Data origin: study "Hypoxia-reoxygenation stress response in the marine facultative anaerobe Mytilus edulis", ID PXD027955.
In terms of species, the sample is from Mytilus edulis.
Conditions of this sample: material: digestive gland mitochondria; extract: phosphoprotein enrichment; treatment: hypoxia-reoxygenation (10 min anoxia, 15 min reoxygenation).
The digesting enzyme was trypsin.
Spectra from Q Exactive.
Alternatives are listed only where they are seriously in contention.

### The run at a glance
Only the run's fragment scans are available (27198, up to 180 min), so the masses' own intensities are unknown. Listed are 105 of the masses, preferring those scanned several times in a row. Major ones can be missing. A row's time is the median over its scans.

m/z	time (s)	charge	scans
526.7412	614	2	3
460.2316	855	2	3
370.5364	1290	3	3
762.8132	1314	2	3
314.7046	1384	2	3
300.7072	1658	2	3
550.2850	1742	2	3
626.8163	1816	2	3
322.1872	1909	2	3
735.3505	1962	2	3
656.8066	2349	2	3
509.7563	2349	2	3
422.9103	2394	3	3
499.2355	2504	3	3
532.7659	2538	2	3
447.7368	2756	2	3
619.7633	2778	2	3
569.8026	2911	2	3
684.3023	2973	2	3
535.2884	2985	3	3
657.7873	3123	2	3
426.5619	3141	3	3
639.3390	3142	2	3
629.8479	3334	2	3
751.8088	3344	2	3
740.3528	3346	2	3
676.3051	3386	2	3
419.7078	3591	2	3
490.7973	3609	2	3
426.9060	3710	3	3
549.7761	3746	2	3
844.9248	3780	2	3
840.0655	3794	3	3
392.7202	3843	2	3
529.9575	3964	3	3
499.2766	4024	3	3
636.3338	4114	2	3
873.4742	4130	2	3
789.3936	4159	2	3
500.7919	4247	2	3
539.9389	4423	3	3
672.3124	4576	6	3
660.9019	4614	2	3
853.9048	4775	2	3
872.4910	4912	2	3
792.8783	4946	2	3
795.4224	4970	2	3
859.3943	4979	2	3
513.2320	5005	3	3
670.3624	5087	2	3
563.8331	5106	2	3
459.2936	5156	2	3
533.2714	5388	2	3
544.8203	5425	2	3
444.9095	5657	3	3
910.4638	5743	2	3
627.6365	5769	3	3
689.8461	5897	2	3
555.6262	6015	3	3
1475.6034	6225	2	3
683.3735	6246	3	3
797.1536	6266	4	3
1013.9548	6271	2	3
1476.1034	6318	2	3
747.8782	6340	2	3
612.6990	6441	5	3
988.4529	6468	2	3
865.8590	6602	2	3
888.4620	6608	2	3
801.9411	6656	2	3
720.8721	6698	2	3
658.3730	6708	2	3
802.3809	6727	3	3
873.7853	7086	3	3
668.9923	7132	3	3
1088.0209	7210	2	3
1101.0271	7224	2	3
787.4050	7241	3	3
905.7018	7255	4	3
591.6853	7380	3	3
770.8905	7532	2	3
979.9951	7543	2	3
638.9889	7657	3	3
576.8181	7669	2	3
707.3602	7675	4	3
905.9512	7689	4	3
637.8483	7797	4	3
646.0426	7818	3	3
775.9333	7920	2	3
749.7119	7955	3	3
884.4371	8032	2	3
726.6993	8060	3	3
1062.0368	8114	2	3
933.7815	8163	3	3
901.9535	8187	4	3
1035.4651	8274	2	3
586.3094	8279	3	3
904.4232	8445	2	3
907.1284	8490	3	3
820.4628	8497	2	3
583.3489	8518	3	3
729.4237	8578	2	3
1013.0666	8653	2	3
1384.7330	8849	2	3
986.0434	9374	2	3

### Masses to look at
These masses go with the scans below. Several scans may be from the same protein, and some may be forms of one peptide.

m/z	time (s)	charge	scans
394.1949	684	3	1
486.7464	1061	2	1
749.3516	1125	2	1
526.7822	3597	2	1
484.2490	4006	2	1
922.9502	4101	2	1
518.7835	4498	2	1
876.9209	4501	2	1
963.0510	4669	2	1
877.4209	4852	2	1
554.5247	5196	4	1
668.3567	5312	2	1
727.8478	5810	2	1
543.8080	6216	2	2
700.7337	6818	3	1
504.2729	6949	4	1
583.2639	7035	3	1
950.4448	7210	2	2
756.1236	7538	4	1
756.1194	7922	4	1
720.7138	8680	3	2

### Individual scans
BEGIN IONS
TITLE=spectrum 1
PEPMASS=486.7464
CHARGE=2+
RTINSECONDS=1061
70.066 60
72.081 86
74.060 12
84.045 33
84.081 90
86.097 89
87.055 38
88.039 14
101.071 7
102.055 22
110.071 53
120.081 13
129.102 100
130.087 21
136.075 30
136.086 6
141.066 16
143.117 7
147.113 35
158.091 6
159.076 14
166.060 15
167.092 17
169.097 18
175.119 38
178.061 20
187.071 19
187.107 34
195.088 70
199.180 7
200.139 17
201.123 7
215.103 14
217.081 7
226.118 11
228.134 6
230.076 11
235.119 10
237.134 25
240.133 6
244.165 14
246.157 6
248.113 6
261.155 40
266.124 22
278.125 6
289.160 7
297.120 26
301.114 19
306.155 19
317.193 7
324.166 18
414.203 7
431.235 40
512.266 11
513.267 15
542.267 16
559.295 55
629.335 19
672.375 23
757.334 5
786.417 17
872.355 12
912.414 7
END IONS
Hits:
  ADNLQNAAR, probability 0.99
Identified fragments: imm. Q-NH3 at 84.045; imm. L/I at 86.097; imm. N at 87.055; imm. D at 88.039; imm. Q at 101.071; y(1)-NH3 at 158.091; a(2) at 159.076; y(1) at 175.119; b(2) at 187.071; y(2) at 246.157; b(3) at 301.114; y(3) at 317.193; b(4) at 414.203; y(4) at 431.235; y(5) at 559.295; y(6) at 672.375; y(7) at 786.417

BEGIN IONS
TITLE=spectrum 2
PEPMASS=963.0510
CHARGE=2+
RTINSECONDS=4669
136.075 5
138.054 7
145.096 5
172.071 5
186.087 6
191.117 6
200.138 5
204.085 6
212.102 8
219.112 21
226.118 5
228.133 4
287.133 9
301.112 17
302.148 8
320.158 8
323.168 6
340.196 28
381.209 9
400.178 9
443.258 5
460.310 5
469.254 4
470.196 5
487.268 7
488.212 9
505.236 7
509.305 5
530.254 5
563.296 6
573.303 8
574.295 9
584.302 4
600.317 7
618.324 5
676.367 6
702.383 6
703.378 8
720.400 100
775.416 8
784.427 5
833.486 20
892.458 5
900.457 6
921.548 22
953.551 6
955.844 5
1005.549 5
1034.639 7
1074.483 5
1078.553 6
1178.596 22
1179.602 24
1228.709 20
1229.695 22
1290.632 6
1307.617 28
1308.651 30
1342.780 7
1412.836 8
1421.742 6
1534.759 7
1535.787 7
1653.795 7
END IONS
Hits:
  GNEVIAIGHLPGAHVTIVK, probability 0.99
Identified fragments: b(2) at 172.071; b(3) at 301.112; b(4) at 400.178; y(4) at 460.310; y(10)-NH3 2+ at 509.305; b(6) at 584.302; b(16)-NH3 2+ at 775.416; y(9) at 921.548; y(10) at 1034.639; y(12) at 1228.709; y(14) at 1412.836

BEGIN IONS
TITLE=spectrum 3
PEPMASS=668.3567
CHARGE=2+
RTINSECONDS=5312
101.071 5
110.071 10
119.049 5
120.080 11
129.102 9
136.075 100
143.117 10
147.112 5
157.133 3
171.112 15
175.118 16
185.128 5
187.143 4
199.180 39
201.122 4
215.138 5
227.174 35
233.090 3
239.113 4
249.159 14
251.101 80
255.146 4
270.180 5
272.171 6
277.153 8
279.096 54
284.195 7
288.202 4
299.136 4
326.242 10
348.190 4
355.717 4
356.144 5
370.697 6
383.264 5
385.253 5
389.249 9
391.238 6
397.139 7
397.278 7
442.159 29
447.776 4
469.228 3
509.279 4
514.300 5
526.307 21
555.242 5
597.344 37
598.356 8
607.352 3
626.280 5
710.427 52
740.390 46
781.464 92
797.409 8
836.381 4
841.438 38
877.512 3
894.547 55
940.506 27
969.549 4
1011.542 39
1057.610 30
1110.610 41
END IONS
Hits:
  DYYLALAHTIR, probability 0.99
Identified fragments: imm. H at 110.071; imm. Y at 136.075; internal-LA-CO at 157.133; y(1) at 175.118; internal-LA at 185.128; internal-TI-CO at 187.143; internal-TI at 215.138; internal-HT at 239.113; internal-YL-CO at 249.159; a(2) at 251.101; internal-YL at 277.153; b(2) at 279.096; y(2) at 288.202; internal-YLA at 348.190; y(6) 2+ at 355.717; y(3) at 389.249; y(7) 2+ at 391.238; b(3) at 442.159; y(8) 2+ at 447.776; y(4)-NH3 at 509.279; y(4) at 526.307; b(4) at 555.242; y(5) at 597.344; b(5) at 626.280; y(6) at 710.427; y(7) at 781.464; y(8) at 894.547; y(9) at 1057.610
Probably co-isolated: LIVAVTPEEIPR (2+), giving b(2) at 227.174; y(2) at 272.171; b(3) at 326.242; y(3) at 385.253; b(4) at 397.278; y(6) at 740.390; y(7) at 841.438; y(8) at 940.506; y(9) at 1011.542; y(10) at 1110.610

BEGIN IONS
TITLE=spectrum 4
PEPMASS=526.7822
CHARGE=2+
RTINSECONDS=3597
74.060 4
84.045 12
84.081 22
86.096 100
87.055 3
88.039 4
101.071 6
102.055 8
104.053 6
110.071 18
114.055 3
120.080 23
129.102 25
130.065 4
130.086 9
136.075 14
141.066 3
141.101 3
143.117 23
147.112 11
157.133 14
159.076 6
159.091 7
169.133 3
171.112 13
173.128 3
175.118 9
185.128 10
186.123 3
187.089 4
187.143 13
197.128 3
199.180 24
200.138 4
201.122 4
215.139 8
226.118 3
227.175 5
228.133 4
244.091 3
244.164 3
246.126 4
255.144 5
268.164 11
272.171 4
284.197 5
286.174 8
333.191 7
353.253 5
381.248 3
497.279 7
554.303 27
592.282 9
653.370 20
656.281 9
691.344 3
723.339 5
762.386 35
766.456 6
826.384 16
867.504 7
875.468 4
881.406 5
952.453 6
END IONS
Hits:
  IIGIGM[Oxidation]NYR, probability 0.90
Identified fragments: imm. L/I at 86.096; imm. N at 87.055; imm. M at 104.053; imm. Y at 136.075; y(1) at 175.118; a(2) at 199.180; b(2) at 227.175; internal-GIG at 228.133; b(3) at 284.197; y(5)-CH4SO at 592.282; y(5) at 656.281; y(7)-CH4SO at 762.386; y(7) at 826.384; y(8)-CH4SO at 875.468
Probably co-isolated: ALTLVGPQPR (2+), giving b(2) at 185.128; y(2) at 272.171; b(3) at 286.174; y(4) at 497.279; y(5) at 554.303; y(6) at 653.370; y(7) at 766.456; y(8) at 867.504

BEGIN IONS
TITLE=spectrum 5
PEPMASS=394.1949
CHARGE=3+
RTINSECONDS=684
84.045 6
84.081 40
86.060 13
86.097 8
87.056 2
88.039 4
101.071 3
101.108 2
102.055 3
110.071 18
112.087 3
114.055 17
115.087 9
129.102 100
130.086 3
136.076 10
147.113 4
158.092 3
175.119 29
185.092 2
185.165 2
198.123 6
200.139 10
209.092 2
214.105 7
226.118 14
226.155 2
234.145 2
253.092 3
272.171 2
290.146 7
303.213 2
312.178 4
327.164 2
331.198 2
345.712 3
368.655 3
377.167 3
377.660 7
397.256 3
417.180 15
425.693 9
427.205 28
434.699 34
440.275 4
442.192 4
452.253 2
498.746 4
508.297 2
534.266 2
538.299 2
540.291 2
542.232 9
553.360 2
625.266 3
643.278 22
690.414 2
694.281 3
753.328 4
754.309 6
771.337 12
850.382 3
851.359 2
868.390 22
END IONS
Hits:
  [Acetyl]-AAKPQTDHDR, probability 0.99
Identified fragments: imm. Q-NH3 at 84.045; imm. K-NH3 at 84.081; a(1) at 86.060; imm. D at 88.039; imm. Q at 101.071; imm. K at 101.108; imm. H at 110.071; imm. R-NH3 at 112.087; b(1) at 114.055; y(1)-NH3 at 158.092; y(1) at 175.119; b(2) at 185.092; internal-PQ-CO at 198.123; internal-AK at 200.139; y(3) 2+ at 214.105; internal-PQ at 226.118; internal-KP at 226.155; internal-DH at 253.092; y(2) at 290.146; internal-PQT at 327.164; y(6)-H2O 2+ at 377.167; y(6)-NH3 2+ at 377.660; y(7)-H2O 2+ at 425.693; y(3) at 427.205; y(7) 2+ at 434.699; internal-PQTD at 442.192; y(8) 2+ at 498.746; y(9) 2+ at 534.266; b(5) at 538.299; y(4) at 542.232; y(5)-H2O at 625.266; y(5) at 643.278; internal-PQTDHD at 694.281; y(6)-H2O at 753.328; y(6)-NH3 at 754.309; y(6) at 771.337; y(7)-H2O at 850.382; y(7)-NH3 at 851.359; y(7) at 868.390

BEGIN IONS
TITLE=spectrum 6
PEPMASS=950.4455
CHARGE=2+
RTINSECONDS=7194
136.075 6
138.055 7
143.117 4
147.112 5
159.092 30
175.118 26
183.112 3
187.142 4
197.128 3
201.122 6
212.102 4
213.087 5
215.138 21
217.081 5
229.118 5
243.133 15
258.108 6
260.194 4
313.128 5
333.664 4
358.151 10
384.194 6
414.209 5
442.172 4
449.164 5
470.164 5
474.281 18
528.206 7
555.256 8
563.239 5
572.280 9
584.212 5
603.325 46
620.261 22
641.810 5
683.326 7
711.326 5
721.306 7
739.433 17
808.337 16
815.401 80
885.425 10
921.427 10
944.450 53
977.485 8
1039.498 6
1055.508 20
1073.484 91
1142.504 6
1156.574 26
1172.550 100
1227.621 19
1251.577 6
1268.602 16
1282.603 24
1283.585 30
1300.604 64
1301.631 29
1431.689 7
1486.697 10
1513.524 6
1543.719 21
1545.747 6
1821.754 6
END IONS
Hits:
  IENGWQVEEPDEWLR, probability 0.99
Identified fragments: imm. W at 159.092; y(1) at 175.118; internal-VE-CO at 201.122; internal-PD at 213.087; a(2) at 215.138; internal-VE at 229.118; b(2) at 243.133; internal-NGW at 358.151; internal-WQV at 414.209; y(3) at 474.281; internal-PDEW at 528.206; y(4) at 603.325; y(10)-H2O 2+ at 641.810; y(6) at 815.401; y(7) at 944.450; y(8) at 1073.484; y(9) at 1172.550; y(10)-H2O at 1282.603; y(10)-NH3 at 1283.585; y(10) at 1300.604; y(11) at 1486.697; y(12) at 1543.719

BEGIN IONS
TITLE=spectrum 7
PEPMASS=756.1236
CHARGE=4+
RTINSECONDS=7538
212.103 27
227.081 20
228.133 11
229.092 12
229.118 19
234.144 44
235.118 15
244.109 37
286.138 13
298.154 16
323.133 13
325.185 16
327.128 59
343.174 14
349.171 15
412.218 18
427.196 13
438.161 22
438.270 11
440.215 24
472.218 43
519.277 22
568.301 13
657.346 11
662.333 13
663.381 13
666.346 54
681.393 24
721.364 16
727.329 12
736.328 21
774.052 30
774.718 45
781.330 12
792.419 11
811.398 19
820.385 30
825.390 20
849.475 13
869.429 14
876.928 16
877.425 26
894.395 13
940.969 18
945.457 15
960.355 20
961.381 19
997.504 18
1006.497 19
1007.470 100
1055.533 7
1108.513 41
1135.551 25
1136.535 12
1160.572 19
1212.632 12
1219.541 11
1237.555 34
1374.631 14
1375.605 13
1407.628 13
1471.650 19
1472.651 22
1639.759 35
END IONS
Hits:
  DIWGVEPNDIKLPAPHETPEDFGLDSK as its M+2 isotope, probability 0.98
Identified fragments: internal-PN at 212.103; b(2) at 229.118; y(2) at 234.144; internal-PH at 235.118; internal-WG at 244.109; internal-GVE at 286.138; internal-PND at 327.128; internal-WGV at 343.174; y(3) at 349.171; internal-VEPN at 440.215; b(4) at 472.218; y(5) at 519.277; y(6) at 666.346; internal-PNDIKL at 681.393; y(13)-H2O 2+ at 727.329; y(21) 3+ at 774.052; y(15) 2+ at 820.385; y(16) 2+ at 876.928; y(16) 2+ 13C at 877.425; b(8)-NH3 at 894.395; y(17) 2+ at 940.969; y(18) 2+ at 997.504; y(9) at 1007.470; b(19) 2+ at 1055.533; y(10) at 1108.513; y(21) 2+ at 1160.572; y(11)-H2O at 1219.541; y(11) at 1237.555; y(15) at 1639.759

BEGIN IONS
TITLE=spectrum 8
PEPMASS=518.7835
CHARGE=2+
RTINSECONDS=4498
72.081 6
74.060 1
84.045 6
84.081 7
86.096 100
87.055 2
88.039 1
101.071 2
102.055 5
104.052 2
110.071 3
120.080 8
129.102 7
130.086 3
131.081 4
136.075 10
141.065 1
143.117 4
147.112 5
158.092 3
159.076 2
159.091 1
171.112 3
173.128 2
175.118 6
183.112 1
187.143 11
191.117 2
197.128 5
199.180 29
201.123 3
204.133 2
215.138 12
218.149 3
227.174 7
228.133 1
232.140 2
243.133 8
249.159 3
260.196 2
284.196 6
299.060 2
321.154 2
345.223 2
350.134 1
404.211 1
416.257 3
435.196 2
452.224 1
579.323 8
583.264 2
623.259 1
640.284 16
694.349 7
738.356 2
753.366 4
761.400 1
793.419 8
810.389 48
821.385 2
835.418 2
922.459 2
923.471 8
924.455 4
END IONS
Against scan 4, this peptide measures about 16.00 Da lighter. Recurring here: scan 4's b(2), b(3) and y(1). Shifted by that mass: scan 4's y(5) to 640.284, y(7) to 810.389.
Hits:
  IIGIGMNYR, probability 0.99
Identified fragments: imm. L/I at 86.096; imm. N at 87.055; imm. M at 104.052; imm. Y at 136.075; internal-IG-CO at 143.117; y(1)-NH3 at 158.092; internal-IG at 171.112; y(1) at 175.118; a(2) at 199.180; b(2) at 227.174; internal-GIG at 228.133; b(3) at 284.196; y(2)-NH3 at 321.154; y(3)-NH3 at 435.196; y(3) at 452.224; y(4) at 583.264; y(5)-NH3 at 623.259; y(5) at 640.284; y(6) at 753.366; y(7) at 810.389; y(8) at 923.471

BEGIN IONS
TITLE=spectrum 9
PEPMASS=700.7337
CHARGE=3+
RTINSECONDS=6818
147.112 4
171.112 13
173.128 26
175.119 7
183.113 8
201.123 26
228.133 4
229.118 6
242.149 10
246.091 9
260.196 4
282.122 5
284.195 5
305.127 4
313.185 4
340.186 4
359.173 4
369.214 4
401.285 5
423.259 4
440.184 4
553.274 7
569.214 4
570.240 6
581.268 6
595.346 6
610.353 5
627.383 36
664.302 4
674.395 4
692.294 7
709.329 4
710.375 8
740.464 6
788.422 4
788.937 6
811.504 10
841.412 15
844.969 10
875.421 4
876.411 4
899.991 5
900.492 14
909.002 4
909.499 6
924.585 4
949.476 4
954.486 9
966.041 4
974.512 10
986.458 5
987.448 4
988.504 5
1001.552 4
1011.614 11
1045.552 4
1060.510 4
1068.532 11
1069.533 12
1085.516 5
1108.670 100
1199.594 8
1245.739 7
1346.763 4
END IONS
Hits:
  VAIQLNDTHPSLAIPELLR, probability 0.99
Identified fragments: b(2) at 171.112; internal-SL-CO at 173.128; y(1) at 175.119; internal-SL-H2O at 183.113; internal-SL at 201.123; internal-LN at 228.133; internal-IQ at 242.149; b(3) at 284.195; internal-AIQ at 313.185; internal-IPE at 340.186; internal-PSLA at 369.214; y(3) at 401.285; y(5)-NH3 at 610.353; y(5) at 627.383; y(6) at 740.464; y(14) 2+ at 788.422; y(7) at 811.504; y(15) 2+ at 844.969; y(16)-H2O 2+ at 899.991; y(16)-NH3 2+ at 900.492; y(16) 2+ at 909.002; y(16) 2+ 13C at 909.499; y(8) at 924.585; b(9)-H2O at 974.512; y(9) at 1011.614; y(10) at 1108.670; y(11) at 1245.739; y(12) at 1346.763

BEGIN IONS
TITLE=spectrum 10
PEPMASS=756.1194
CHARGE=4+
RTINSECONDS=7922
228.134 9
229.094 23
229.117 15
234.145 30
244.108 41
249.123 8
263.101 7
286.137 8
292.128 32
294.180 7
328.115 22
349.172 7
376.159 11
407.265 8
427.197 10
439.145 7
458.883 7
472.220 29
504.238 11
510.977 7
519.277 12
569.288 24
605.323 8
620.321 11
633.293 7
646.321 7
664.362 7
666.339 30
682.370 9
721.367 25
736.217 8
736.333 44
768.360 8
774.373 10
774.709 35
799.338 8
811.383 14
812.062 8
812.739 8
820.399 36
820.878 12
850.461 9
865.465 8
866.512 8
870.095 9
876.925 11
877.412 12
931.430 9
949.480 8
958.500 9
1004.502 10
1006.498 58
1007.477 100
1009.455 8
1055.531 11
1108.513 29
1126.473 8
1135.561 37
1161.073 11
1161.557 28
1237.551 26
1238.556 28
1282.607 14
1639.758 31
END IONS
Hits:
  DIWGVEPN[Deamidated]DIKLPAPHETPEDFGLDSK as its M+1 isotope, probability 0.70
  DIWGVEPNDIKLPAPHETPEDFGLDSK as its M+2 isotope, probability 0.20
Either deamidation, or the instrument picked a heavier isotope.
Identified fragments (first sequence): b(2) at 229.117; y(2) at 234.145; internal-WG at 244.108; internal-DF at 263.101; internal-GVE at 286.137; internal-PN[Deamidated]D at 328.115; y(3) at 349.172; y(12) 3+ at 458.883; b(4) at 472.220; y(9) 2+ at 504.238; y(5) at 519.277; y(6) at 666.339; y(13) 2+ at 736.333; y(21) 3+ at 774.373; y(21) 3+ 13C at 774.709; y(15)-H2O 2+ at 811.383; y(15) 2+ at 820.399; y(16) 2+ at 876.925; y(9) at 1007.477; y(10) at 1108.513; y(21) 2+ at 1161.073; y(11) at 1237.551; y(11) 13C at 1238.556; y(15) at 1639.758

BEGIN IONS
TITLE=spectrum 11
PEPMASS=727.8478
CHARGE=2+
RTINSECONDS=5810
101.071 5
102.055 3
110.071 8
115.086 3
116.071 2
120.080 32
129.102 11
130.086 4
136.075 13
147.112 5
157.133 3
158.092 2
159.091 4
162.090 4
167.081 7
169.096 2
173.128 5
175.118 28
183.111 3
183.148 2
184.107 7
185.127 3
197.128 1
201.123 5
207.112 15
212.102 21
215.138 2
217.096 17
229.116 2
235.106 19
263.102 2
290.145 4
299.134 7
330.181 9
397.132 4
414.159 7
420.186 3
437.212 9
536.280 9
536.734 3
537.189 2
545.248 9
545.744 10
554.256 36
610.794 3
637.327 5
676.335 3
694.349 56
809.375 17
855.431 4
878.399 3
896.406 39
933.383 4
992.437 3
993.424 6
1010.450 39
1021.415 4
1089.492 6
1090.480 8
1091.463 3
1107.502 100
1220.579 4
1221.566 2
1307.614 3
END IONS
Hits:
  FSLPNSDGTVFDR, probability 0.99
Identified fragments: imm. F at 120.080; y(1)-NH3 at 158.092; internal-SL-CO at 173.128; y(1) at 175.118; internal-SL-H2O at 183.111; internal-PN-CO at 184.107; internal-SL at 201.123; a(2) at 207.112; internal-PN at 212.102; b(2)-H2O at 217.096; b(2) at 235.106; internal-FD at 263.102; y(2) at 290.145; internal-PNS at 299.134; b(3)-H2O at 330.181; internal-PNSD at 414.159; y(3)-NH3 at 420.186; y(3) at 437.212; y(4) at 536.280; y(10)-H2O 2+ at 545.248; y(10)-NH3 2+ at 545.744; y(10) 2+ at 554.256; y(11) 2+ at 610.794; y(5) at 637.327; y(6)-H2O at 676.335; y(6) at 694.349; y(7) at 809.375; y(8)-H2O at 878.399; y(8) at 896.406; y(9)-H2O at 992.437; y(9)-NH3 at 993.424; y(9) at 1010.450; y(10)-H2O at 1089.492; y(10)-NH3 at 1090.480; y(10) at 1107.502; y(11) at 1220.579; y(12) at 1307.614

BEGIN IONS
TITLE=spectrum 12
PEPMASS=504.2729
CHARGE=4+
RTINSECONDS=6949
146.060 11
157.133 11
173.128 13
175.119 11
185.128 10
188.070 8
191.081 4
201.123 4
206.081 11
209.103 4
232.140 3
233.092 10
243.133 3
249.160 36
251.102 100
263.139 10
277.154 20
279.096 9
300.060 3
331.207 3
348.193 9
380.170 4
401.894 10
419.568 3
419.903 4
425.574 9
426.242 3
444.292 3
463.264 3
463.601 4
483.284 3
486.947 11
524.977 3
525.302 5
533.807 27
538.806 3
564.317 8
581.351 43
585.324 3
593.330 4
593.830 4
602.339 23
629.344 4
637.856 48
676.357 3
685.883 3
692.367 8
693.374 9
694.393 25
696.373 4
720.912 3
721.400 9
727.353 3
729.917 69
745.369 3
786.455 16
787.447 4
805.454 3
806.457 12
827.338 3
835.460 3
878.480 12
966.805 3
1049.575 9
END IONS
Hits:
  DYYLALAHTIRDHLVGR as its M+1 isotope, probability 0.99
Identified fragments: internal-LA-CO at 157.133; y(1) at 175.119; internal-LA at 185.128; internal-AH at 209.103; y(2) at 232.140; internal-YL-CO at 249.160; a(2) at 251.102; internal-YL at 277.154; b(2) at 279.096; y(3) at 331.207; internal-YLA at 348.193; y(10) 3+ at 401.894; y(11) 3+ at 425.574; y(4) at 444.292; y(12) 3+ at 463.264; y(12) 3+ 13C at 463.601; y(8) 2+ at 483.284; y(13) 3+ at 486.947; y(9)-NH3 2+ at 525.302; y(9) 2+ at 533.807; y(5)-NH3 at 564.317; y(5) at 581.351; y(10)-H2O 2+ at 593.330; y(10)-NH3 2+ at 593.830; y(10) 2+ at 602.339; y(11)-NH3 2+ at 629.344; y(11) 2+ at 637.856; y(12)-NH3 2+ at 685.883; y(12) 2+ at 694.393; y(6) at 696.373; y(13)-H2O 2+ at 720.912; y(13)-NH3 2+ at 721.400; y(13) 2+ at 729.917; y(14) 2+ at 786.455; y(7)-NH3 at 835.460; y(9)-NH3 at 1049.575

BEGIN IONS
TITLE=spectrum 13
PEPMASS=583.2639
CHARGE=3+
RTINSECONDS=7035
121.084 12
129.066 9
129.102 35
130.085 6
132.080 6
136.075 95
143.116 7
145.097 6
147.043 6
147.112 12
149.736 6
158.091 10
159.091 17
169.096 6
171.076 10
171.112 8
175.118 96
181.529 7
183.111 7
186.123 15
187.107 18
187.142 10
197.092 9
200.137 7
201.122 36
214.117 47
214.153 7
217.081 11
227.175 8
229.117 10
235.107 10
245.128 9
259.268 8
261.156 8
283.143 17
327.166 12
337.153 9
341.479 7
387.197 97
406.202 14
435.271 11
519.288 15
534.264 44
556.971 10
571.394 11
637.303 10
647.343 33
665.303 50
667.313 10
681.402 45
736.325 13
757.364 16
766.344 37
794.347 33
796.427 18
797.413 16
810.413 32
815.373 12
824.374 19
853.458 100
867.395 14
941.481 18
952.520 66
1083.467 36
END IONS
Hits:
  TDTFRDFAEMFPDR, probability 0.99
Identified fragments: y(1)-NH3 at 158.091; y(1) at 175.118; b(2) at 217.081; y(3) at 387.197; y(4) at 534.264; y(5) at 665.303; b(6) at 736.325; y(12) 2+ at 766.344; y(6) at 794.347; b(9) at 1083.467

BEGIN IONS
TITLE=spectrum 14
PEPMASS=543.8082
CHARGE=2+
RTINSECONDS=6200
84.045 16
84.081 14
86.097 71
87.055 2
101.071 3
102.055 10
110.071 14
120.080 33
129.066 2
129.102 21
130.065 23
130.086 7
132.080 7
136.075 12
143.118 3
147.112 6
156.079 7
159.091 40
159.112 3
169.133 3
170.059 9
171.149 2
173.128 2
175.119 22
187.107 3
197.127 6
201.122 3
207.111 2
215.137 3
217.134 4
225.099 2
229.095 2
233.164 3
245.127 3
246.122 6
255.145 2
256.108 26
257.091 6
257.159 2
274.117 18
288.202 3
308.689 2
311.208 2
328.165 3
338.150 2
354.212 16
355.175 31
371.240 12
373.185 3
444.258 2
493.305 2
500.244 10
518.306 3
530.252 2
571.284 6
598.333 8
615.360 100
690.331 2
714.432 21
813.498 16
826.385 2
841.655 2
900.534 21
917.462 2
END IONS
Hits:
  WSVVPFPVR, probability 0.99
Identified fragments: imm. F at 120.080; imm. W at 159.091; internal-SV-CO at 159.112; internal-VP-CO at 169.133; y(1) at 175.119; internal-SV at 187.107; internal-VP at 197.127; internal-PF-CO at 217.134; internal-PF at 245.127; a(2) at 246.122; b(2)-H2O at 256.108; y(2)-NH3 at 257.159; b(2) at 274.117; y(3)-NH3 at 354.212; b(3)-H2O at 355.175; y(3) at 371.240; b(3) at 373.185; y(4) at 518.306; y(5)-NH3 at 598.333; y(5) at 615.360; y(6) at 714.432; y(7) at 813.498; y(8) at 900.534

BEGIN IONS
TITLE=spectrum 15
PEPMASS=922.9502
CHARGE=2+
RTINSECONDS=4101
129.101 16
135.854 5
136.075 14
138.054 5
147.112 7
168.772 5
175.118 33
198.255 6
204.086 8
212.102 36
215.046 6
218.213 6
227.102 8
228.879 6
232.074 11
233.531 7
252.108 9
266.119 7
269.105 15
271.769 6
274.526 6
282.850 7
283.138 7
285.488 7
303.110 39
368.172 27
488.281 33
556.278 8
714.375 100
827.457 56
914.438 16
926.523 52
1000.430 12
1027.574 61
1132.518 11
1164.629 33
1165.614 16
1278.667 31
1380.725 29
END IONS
Hits:
  AC[Carbamidomethyl]AYTNHTVLPEALER, probability 0.99
Identified fragments: imm. Y at 136.075; y(1) at 175.118; internal-PE at 227.102; b(2) at 232.074; internal-NH at 252.108; b(3) at 303.110; y(4) at 488.281; y(6) at 714.375; y(7) at 827.457; prec-NH3 2+ at 914.438; y(8) at 926.523; b(9)-H2O at 1000.430; y(9) at 1027.574; y(10) at 1164.629; y(11) at 1278.667

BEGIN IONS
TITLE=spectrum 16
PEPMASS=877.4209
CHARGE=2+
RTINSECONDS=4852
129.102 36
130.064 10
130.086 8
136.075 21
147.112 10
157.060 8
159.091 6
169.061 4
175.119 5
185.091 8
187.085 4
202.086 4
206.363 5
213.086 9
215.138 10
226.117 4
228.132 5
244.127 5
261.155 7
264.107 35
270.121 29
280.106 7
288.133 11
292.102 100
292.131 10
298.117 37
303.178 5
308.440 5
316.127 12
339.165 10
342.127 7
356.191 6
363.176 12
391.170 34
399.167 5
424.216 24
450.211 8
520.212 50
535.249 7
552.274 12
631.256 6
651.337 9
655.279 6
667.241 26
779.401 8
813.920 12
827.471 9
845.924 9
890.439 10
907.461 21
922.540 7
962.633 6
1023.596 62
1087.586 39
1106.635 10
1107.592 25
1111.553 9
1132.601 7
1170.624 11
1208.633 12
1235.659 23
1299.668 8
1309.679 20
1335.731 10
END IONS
Hits:
  EWETTSLQQVQYNK, probability 0.99
Identified fragments: y(1)-H2O at 129.102; y(1)-NH3 at 130.086; imm. Y at 136.075; y(1) at 147.112; imm. W at 159.091; y(2)-NH3 at 244.127; y(2) at 261.155; a(2) at 288.133; b(2)-H2O at 298.117; b(2) at 316.127; internal-QQV at 356.191; y(3) at 424.216; y(4)-NH3 at 535.249; y(4) at 552.274; y(5) at 651.337; y(6) at 779.401; y(7)-NH3 at 890.439; y(7) at 907.461; y(10) at 1208.633; y(11) at 1309.679

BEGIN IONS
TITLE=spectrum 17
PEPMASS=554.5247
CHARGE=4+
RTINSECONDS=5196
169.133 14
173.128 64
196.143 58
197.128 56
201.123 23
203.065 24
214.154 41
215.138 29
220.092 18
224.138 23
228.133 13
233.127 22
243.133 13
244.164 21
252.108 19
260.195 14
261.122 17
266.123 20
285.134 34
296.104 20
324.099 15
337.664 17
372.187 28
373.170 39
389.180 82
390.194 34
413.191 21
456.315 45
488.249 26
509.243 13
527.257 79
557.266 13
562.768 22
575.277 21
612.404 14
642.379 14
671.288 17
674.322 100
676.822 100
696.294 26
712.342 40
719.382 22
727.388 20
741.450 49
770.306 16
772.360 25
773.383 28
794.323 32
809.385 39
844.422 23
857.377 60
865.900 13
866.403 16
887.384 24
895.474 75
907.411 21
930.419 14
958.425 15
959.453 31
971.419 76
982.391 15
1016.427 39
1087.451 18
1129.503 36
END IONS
Hits:
  QILEDNDRGTIDAVFHQDK as its M+1 isotope, probability 0.90
Identified fragments: a(2) at 214.154; b(2)-H2O at 224.138; y(5) 2+ at 337.664; y(3)-H2O at 372.187; y(3)-NH3 at 373.170; y(3) at 390.194; internal-FHQ at 413.191; y(4)-H2O at 509.243; y(4) at 527.257; b(10)-H2O 2+ at 562.768; y(5) at 674.322; b(12)-H2O 2+ at 676.822; b(13)-H2O 2+ at 712.342; y(6) at 773.383; y(7) at 844.422; y(15)-NH3 2+ at 857.377; y(15) 2+ at 865.900; y(15) 2+ 13C at 866.403; y(16) 2+ at 930.419; y(8) at 959.453

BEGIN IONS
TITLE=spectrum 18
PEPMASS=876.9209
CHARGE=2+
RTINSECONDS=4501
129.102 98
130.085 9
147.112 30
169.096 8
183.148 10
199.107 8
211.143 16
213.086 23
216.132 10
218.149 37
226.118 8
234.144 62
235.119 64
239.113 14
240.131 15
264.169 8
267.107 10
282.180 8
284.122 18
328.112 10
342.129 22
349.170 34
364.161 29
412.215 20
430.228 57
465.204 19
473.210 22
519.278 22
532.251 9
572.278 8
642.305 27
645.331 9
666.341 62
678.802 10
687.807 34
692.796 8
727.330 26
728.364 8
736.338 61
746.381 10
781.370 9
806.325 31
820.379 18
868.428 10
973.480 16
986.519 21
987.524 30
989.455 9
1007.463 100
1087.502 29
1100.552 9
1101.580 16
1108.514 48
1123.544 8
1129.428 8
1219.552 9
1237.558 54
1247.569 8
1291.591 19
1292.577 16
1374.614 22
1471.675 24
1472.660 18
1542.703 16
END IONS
Hits:
  LPAPHETPEDFGLDSK, probability 0.99
Identified fragments: y(1)-H2O at 129.102; y(1)-NH3 at 130.085; y(1) at 147.112; internal-PA at 169.096; a(2) at 183.148; internal-TP at 199.107; b(2) at 211.143; y(2)-H2O at 216.132; y(2) at 234.144; internal-PH at 235.119; internal-HE-CO at 239.113; b(3)-H2O at 264.169; internal-HE at 267.107; b(3) at 282.180; internal-PED at 342.129; y(3) at 349.170; internal-PHE at 364.161; internal-PHET at 465.204; y(5) at 519.278; internal-PAPHE at 532.251; b(6) at 645.331; y(6) at 666.341; y(12)-H2O 2+ at 678.802; y(12) 2+ at 687.807; y(13)-H2O 2+ at 727.330; b(7)-H2O at 728.364; y(13) 2+ at 736.338; b(7) at 746.381; y(7) at 781.370; y(15) 2+ at 820.379; y(9)-H2O at 989.455; y(9) at 1007.463; b(10) at 1087.502; y(10) at 1108.514; y(11)-H2O at 1219.552; y(11) at 1237.558; b(12) at 1291.591; y(12) at 1374.614; y(13) at 1471.675; y(14) at 1542.703

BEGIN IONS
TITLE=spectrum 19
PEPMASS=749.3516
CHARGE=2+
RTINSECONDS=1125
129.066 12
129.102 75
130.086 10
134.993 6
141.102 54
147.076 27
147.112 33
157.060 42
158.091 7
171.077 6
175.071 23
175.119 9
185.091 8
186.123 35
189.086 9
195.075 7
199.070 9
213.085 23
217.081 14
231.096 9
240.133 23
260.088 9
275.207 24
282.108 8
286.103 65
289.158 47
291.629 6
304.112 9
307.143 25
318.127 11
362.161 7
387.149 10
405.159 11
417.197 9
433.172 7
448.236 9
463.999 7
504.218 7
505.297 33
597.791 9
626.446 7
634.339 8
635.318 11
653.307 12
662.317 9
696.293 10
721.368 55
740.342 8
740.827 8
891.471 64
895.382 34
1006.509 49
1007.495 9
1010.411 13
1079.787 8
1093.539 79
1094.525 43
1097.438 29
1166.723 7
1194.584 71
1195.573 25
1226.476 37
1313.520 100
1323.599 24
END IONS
Hits:
  SSETSDGLSETEKK, probability 0.99
Identified fragments: y(1)-H2O at 129.102; y(1)-NH3 at 130.086; a(2) at 147.076; y(1) at 147.112; b(2)-H2O at 157.060; internal-TS-H2O at 171.077; b(2) at 175.071; internal-TS at 189.086; internal-SE-H2O at 199.070; internal-ET-H2O at 213.085; internal-SE at 217.081; internal-ET at 231.096; internal-SDG at 260.088; y(2) at 275.207; b(3)-H2O at 286.103; b(3) at 304.112; internal-SET at 318.127; b(4)-H2O at 387.149; b(4) at 405.159; y(4) at 505.297; y(11) 2+ at 597.791; y(5) at 634.339; y(12)-H2O 2+ at 653.307; y(12) 2+ at 662.317; y(6) at 721.368; prec-H2O 2+ at 740.342; prec-NH3 2+ at 740.827; y(8) at 891.471; y(9) at 1006.509; y(10) at 1093.539; y(11) at 1194.584

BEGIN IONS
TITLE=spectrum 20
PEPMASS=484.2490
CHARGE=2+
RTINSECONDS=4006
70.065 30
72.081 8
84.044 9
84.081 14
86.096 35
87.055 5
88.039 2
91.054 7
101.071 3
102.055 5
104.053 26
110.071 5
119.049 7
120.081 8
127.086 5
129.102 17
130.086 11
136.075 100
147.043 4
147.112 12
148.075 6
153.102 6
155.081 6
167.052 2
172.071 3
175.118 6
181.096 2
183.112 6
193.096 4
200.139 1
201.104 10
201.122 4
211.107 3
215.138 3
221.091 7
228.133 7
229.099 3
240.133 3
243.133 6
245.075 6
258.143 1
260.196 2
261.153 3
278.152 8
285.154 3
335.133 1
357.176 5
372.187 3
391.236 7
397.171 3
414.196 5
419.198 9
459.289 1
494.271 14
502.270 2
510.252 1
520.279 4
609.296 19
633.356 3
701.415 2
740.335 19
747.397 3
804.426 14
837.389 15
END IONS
Hits:
  YGNLELMK, probability 0.99
Identified fragments: imm. E-H2O at 84.044; imm. K-NH3 at 84.081; imm. L/I at 86.096; imm. N at 87.055; imm. E at 102.055; imm. M at 104.053; y(1)-H2O at 129.102; y(1)-NH3 at 130.086; imm. Y at 136.075; y(1) at 147.112; internal-GN at 172.071; a(2) at 193.096; internal-NL-CO at 200.139; internal-LE-CO at 215.138; b(2) at 221.091; internal-NL at 228.133; internal-LE at 243.133; y(2) at 278.152; internal-GNL at 285.154; b(3) at 335.133; internal-NLE at 357.176; y(3) at 391.236; internal-GNLE at 414.196; y(4)-H2O at 502.270; y(4) at 520.279; y(5) at 633.356; y(6) at 747.397; y(7) at 804.426
Probably co-isolated: MPMDATFR (2+), giving y(1) at 175.118; b(2) at 229.099; y(4) at 494.271; y(5) at 609.296; y(6) at 740.335; y(7) at 837.389

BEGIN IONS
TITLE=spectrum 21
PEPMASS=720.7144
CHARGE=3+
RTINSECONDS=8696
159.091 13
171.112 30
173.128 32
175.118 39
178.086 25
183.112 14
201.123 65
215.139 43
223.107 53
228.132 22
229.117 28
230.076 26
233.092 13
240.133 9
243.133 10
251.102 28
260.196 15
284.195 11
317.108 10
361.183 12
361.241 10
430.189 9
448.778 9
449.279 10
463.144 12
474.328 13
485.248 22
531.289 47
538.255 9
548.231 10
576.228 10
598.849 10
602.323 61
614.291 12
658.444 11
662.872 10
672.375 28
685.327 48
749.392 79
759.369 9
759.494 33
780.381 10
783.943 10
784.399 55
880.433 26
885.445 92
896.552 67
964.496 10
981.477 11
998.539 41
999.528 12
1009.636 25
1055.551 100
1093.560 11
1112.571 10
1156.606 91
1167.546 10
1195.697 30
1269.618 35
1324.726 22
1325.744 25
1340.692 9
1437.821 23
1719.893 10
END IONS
Hits: unassigned

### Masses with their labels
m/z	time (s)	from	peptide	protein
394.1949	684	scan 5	[Acetyl]-AAKPQTDHDR	Alpha-1,4 glucan phosphorylase (A0A8S3PZL0)
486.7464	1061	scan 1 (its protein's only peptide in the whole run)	ADNLQNAAR	omega-amidase (A0A8S3QEV2) (rests on one peptide)
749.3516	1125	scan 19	SSETSDGLSETEKK	RNA helicase (A0A8S3UBJ2)
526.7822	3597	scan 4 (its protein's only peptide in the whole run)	IIGIGM[Oxidation]NYR	oxaloacetate tautomerase (A0A8S3PNM3) (rests on one peptide)
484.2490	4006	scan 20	YGNLELMK	MRPS35 (A0A8S3UMS9)
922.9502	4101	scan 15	AC[Carbamidomethyl]AYTNHTVLPEALER	Alpha-1,4 glucan phosphorylase (A0A8S3PZL0)
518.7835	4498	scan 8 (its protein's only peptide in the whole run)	IIGIGMNYR	oxaloacetate tautomerase (A0A8S3PNM3) (rests on one peptide)
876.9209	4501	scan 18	LPAPHETPEDFGLDSK	Alpha-1,4 glucan phosphorylase (A0A8S3PZL0)
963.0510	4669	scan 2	GNEVIAIGHLPGAHVTIVK	EMC1 (A0A8S3RR53)
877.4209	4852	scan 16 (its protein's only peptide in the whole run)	EWETTSLQQVQYNK	ASZ1 (A0A8S3VJH8) (rests on one peptide)
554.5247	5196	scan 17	QILEDNDRGTIDAVFHQDK as its M+1 isotope	EMC1 (A0A8S3RR53)
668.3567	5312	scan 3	DYYLALAHTIR	Alpha-1,4 glucan phosphorylase (A0A8S3PZL0)
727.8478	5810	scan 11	FSLPNSDGTVFDR	EMC1 (A0A8S3RR53)
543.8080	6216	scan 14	WSVVPFPVR	MRPS35 (A0A8S3UMS9)
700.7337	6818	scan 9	VAIQLNDTHPSLAIPELLR	Alpha-1,4 glucan phosphorylase (A0A8S3PZL0)
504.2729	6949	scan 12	DYYLALAHTIRDHLVGR as its M+1 isotope	Alpha-1,4 glucan phosphorylase (A0A8S3PZL0)
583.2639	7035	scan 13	TDTFRDFAEMFPDR	Alpha-1,4 glucan phosphorylase (A0A8S3PZL0)
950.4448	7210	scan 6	IENGWQVEEPDEWLR	Alpha-1,4 glucan phosphorylase (A0A8S3PZL0)
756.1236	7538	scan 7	DIWGVEPNDIKLPAPHETPEDFGLDSK as its M+2 isotope	Alpha-1,4 glucan phosphorylase (A0A8S3PZL0)
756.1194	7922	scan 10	DIWGVEPN[Deamidated]DIKLPAPHETPEDFGLDSK as its M+1 isotope (uncertain)	Alpha-1,4 glucan phosphorylase (A0A8S3PZL0)
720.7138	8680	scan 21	unknown	-

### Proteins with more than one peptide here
- Scans 2, 11 and 17: 3 peptides of EMC1 (MEDL_25036, A0A8S3RR53). These scans cover residues 46-64, 132-144 and 149-167 of its 1463 residues.
- Scans 3, 5, 6, 7, 9, 10, 12, 13, 15 and 18: 9 peptides of Alpha-1,4 glucan phosphorylase (MEDL_3812, A0A8S3PZL0). These scans cover residues 2-11, 52-68, 172-186, 324-342, 362-377, 456-469 and 814-840 of its 844 residues.
- Scans 14 and 20: 2 peptides of MRPS35 (MEDL_56066, A0A8S3UMS9). These scans cover residues 90-98 and 116-123 of its 310 residues.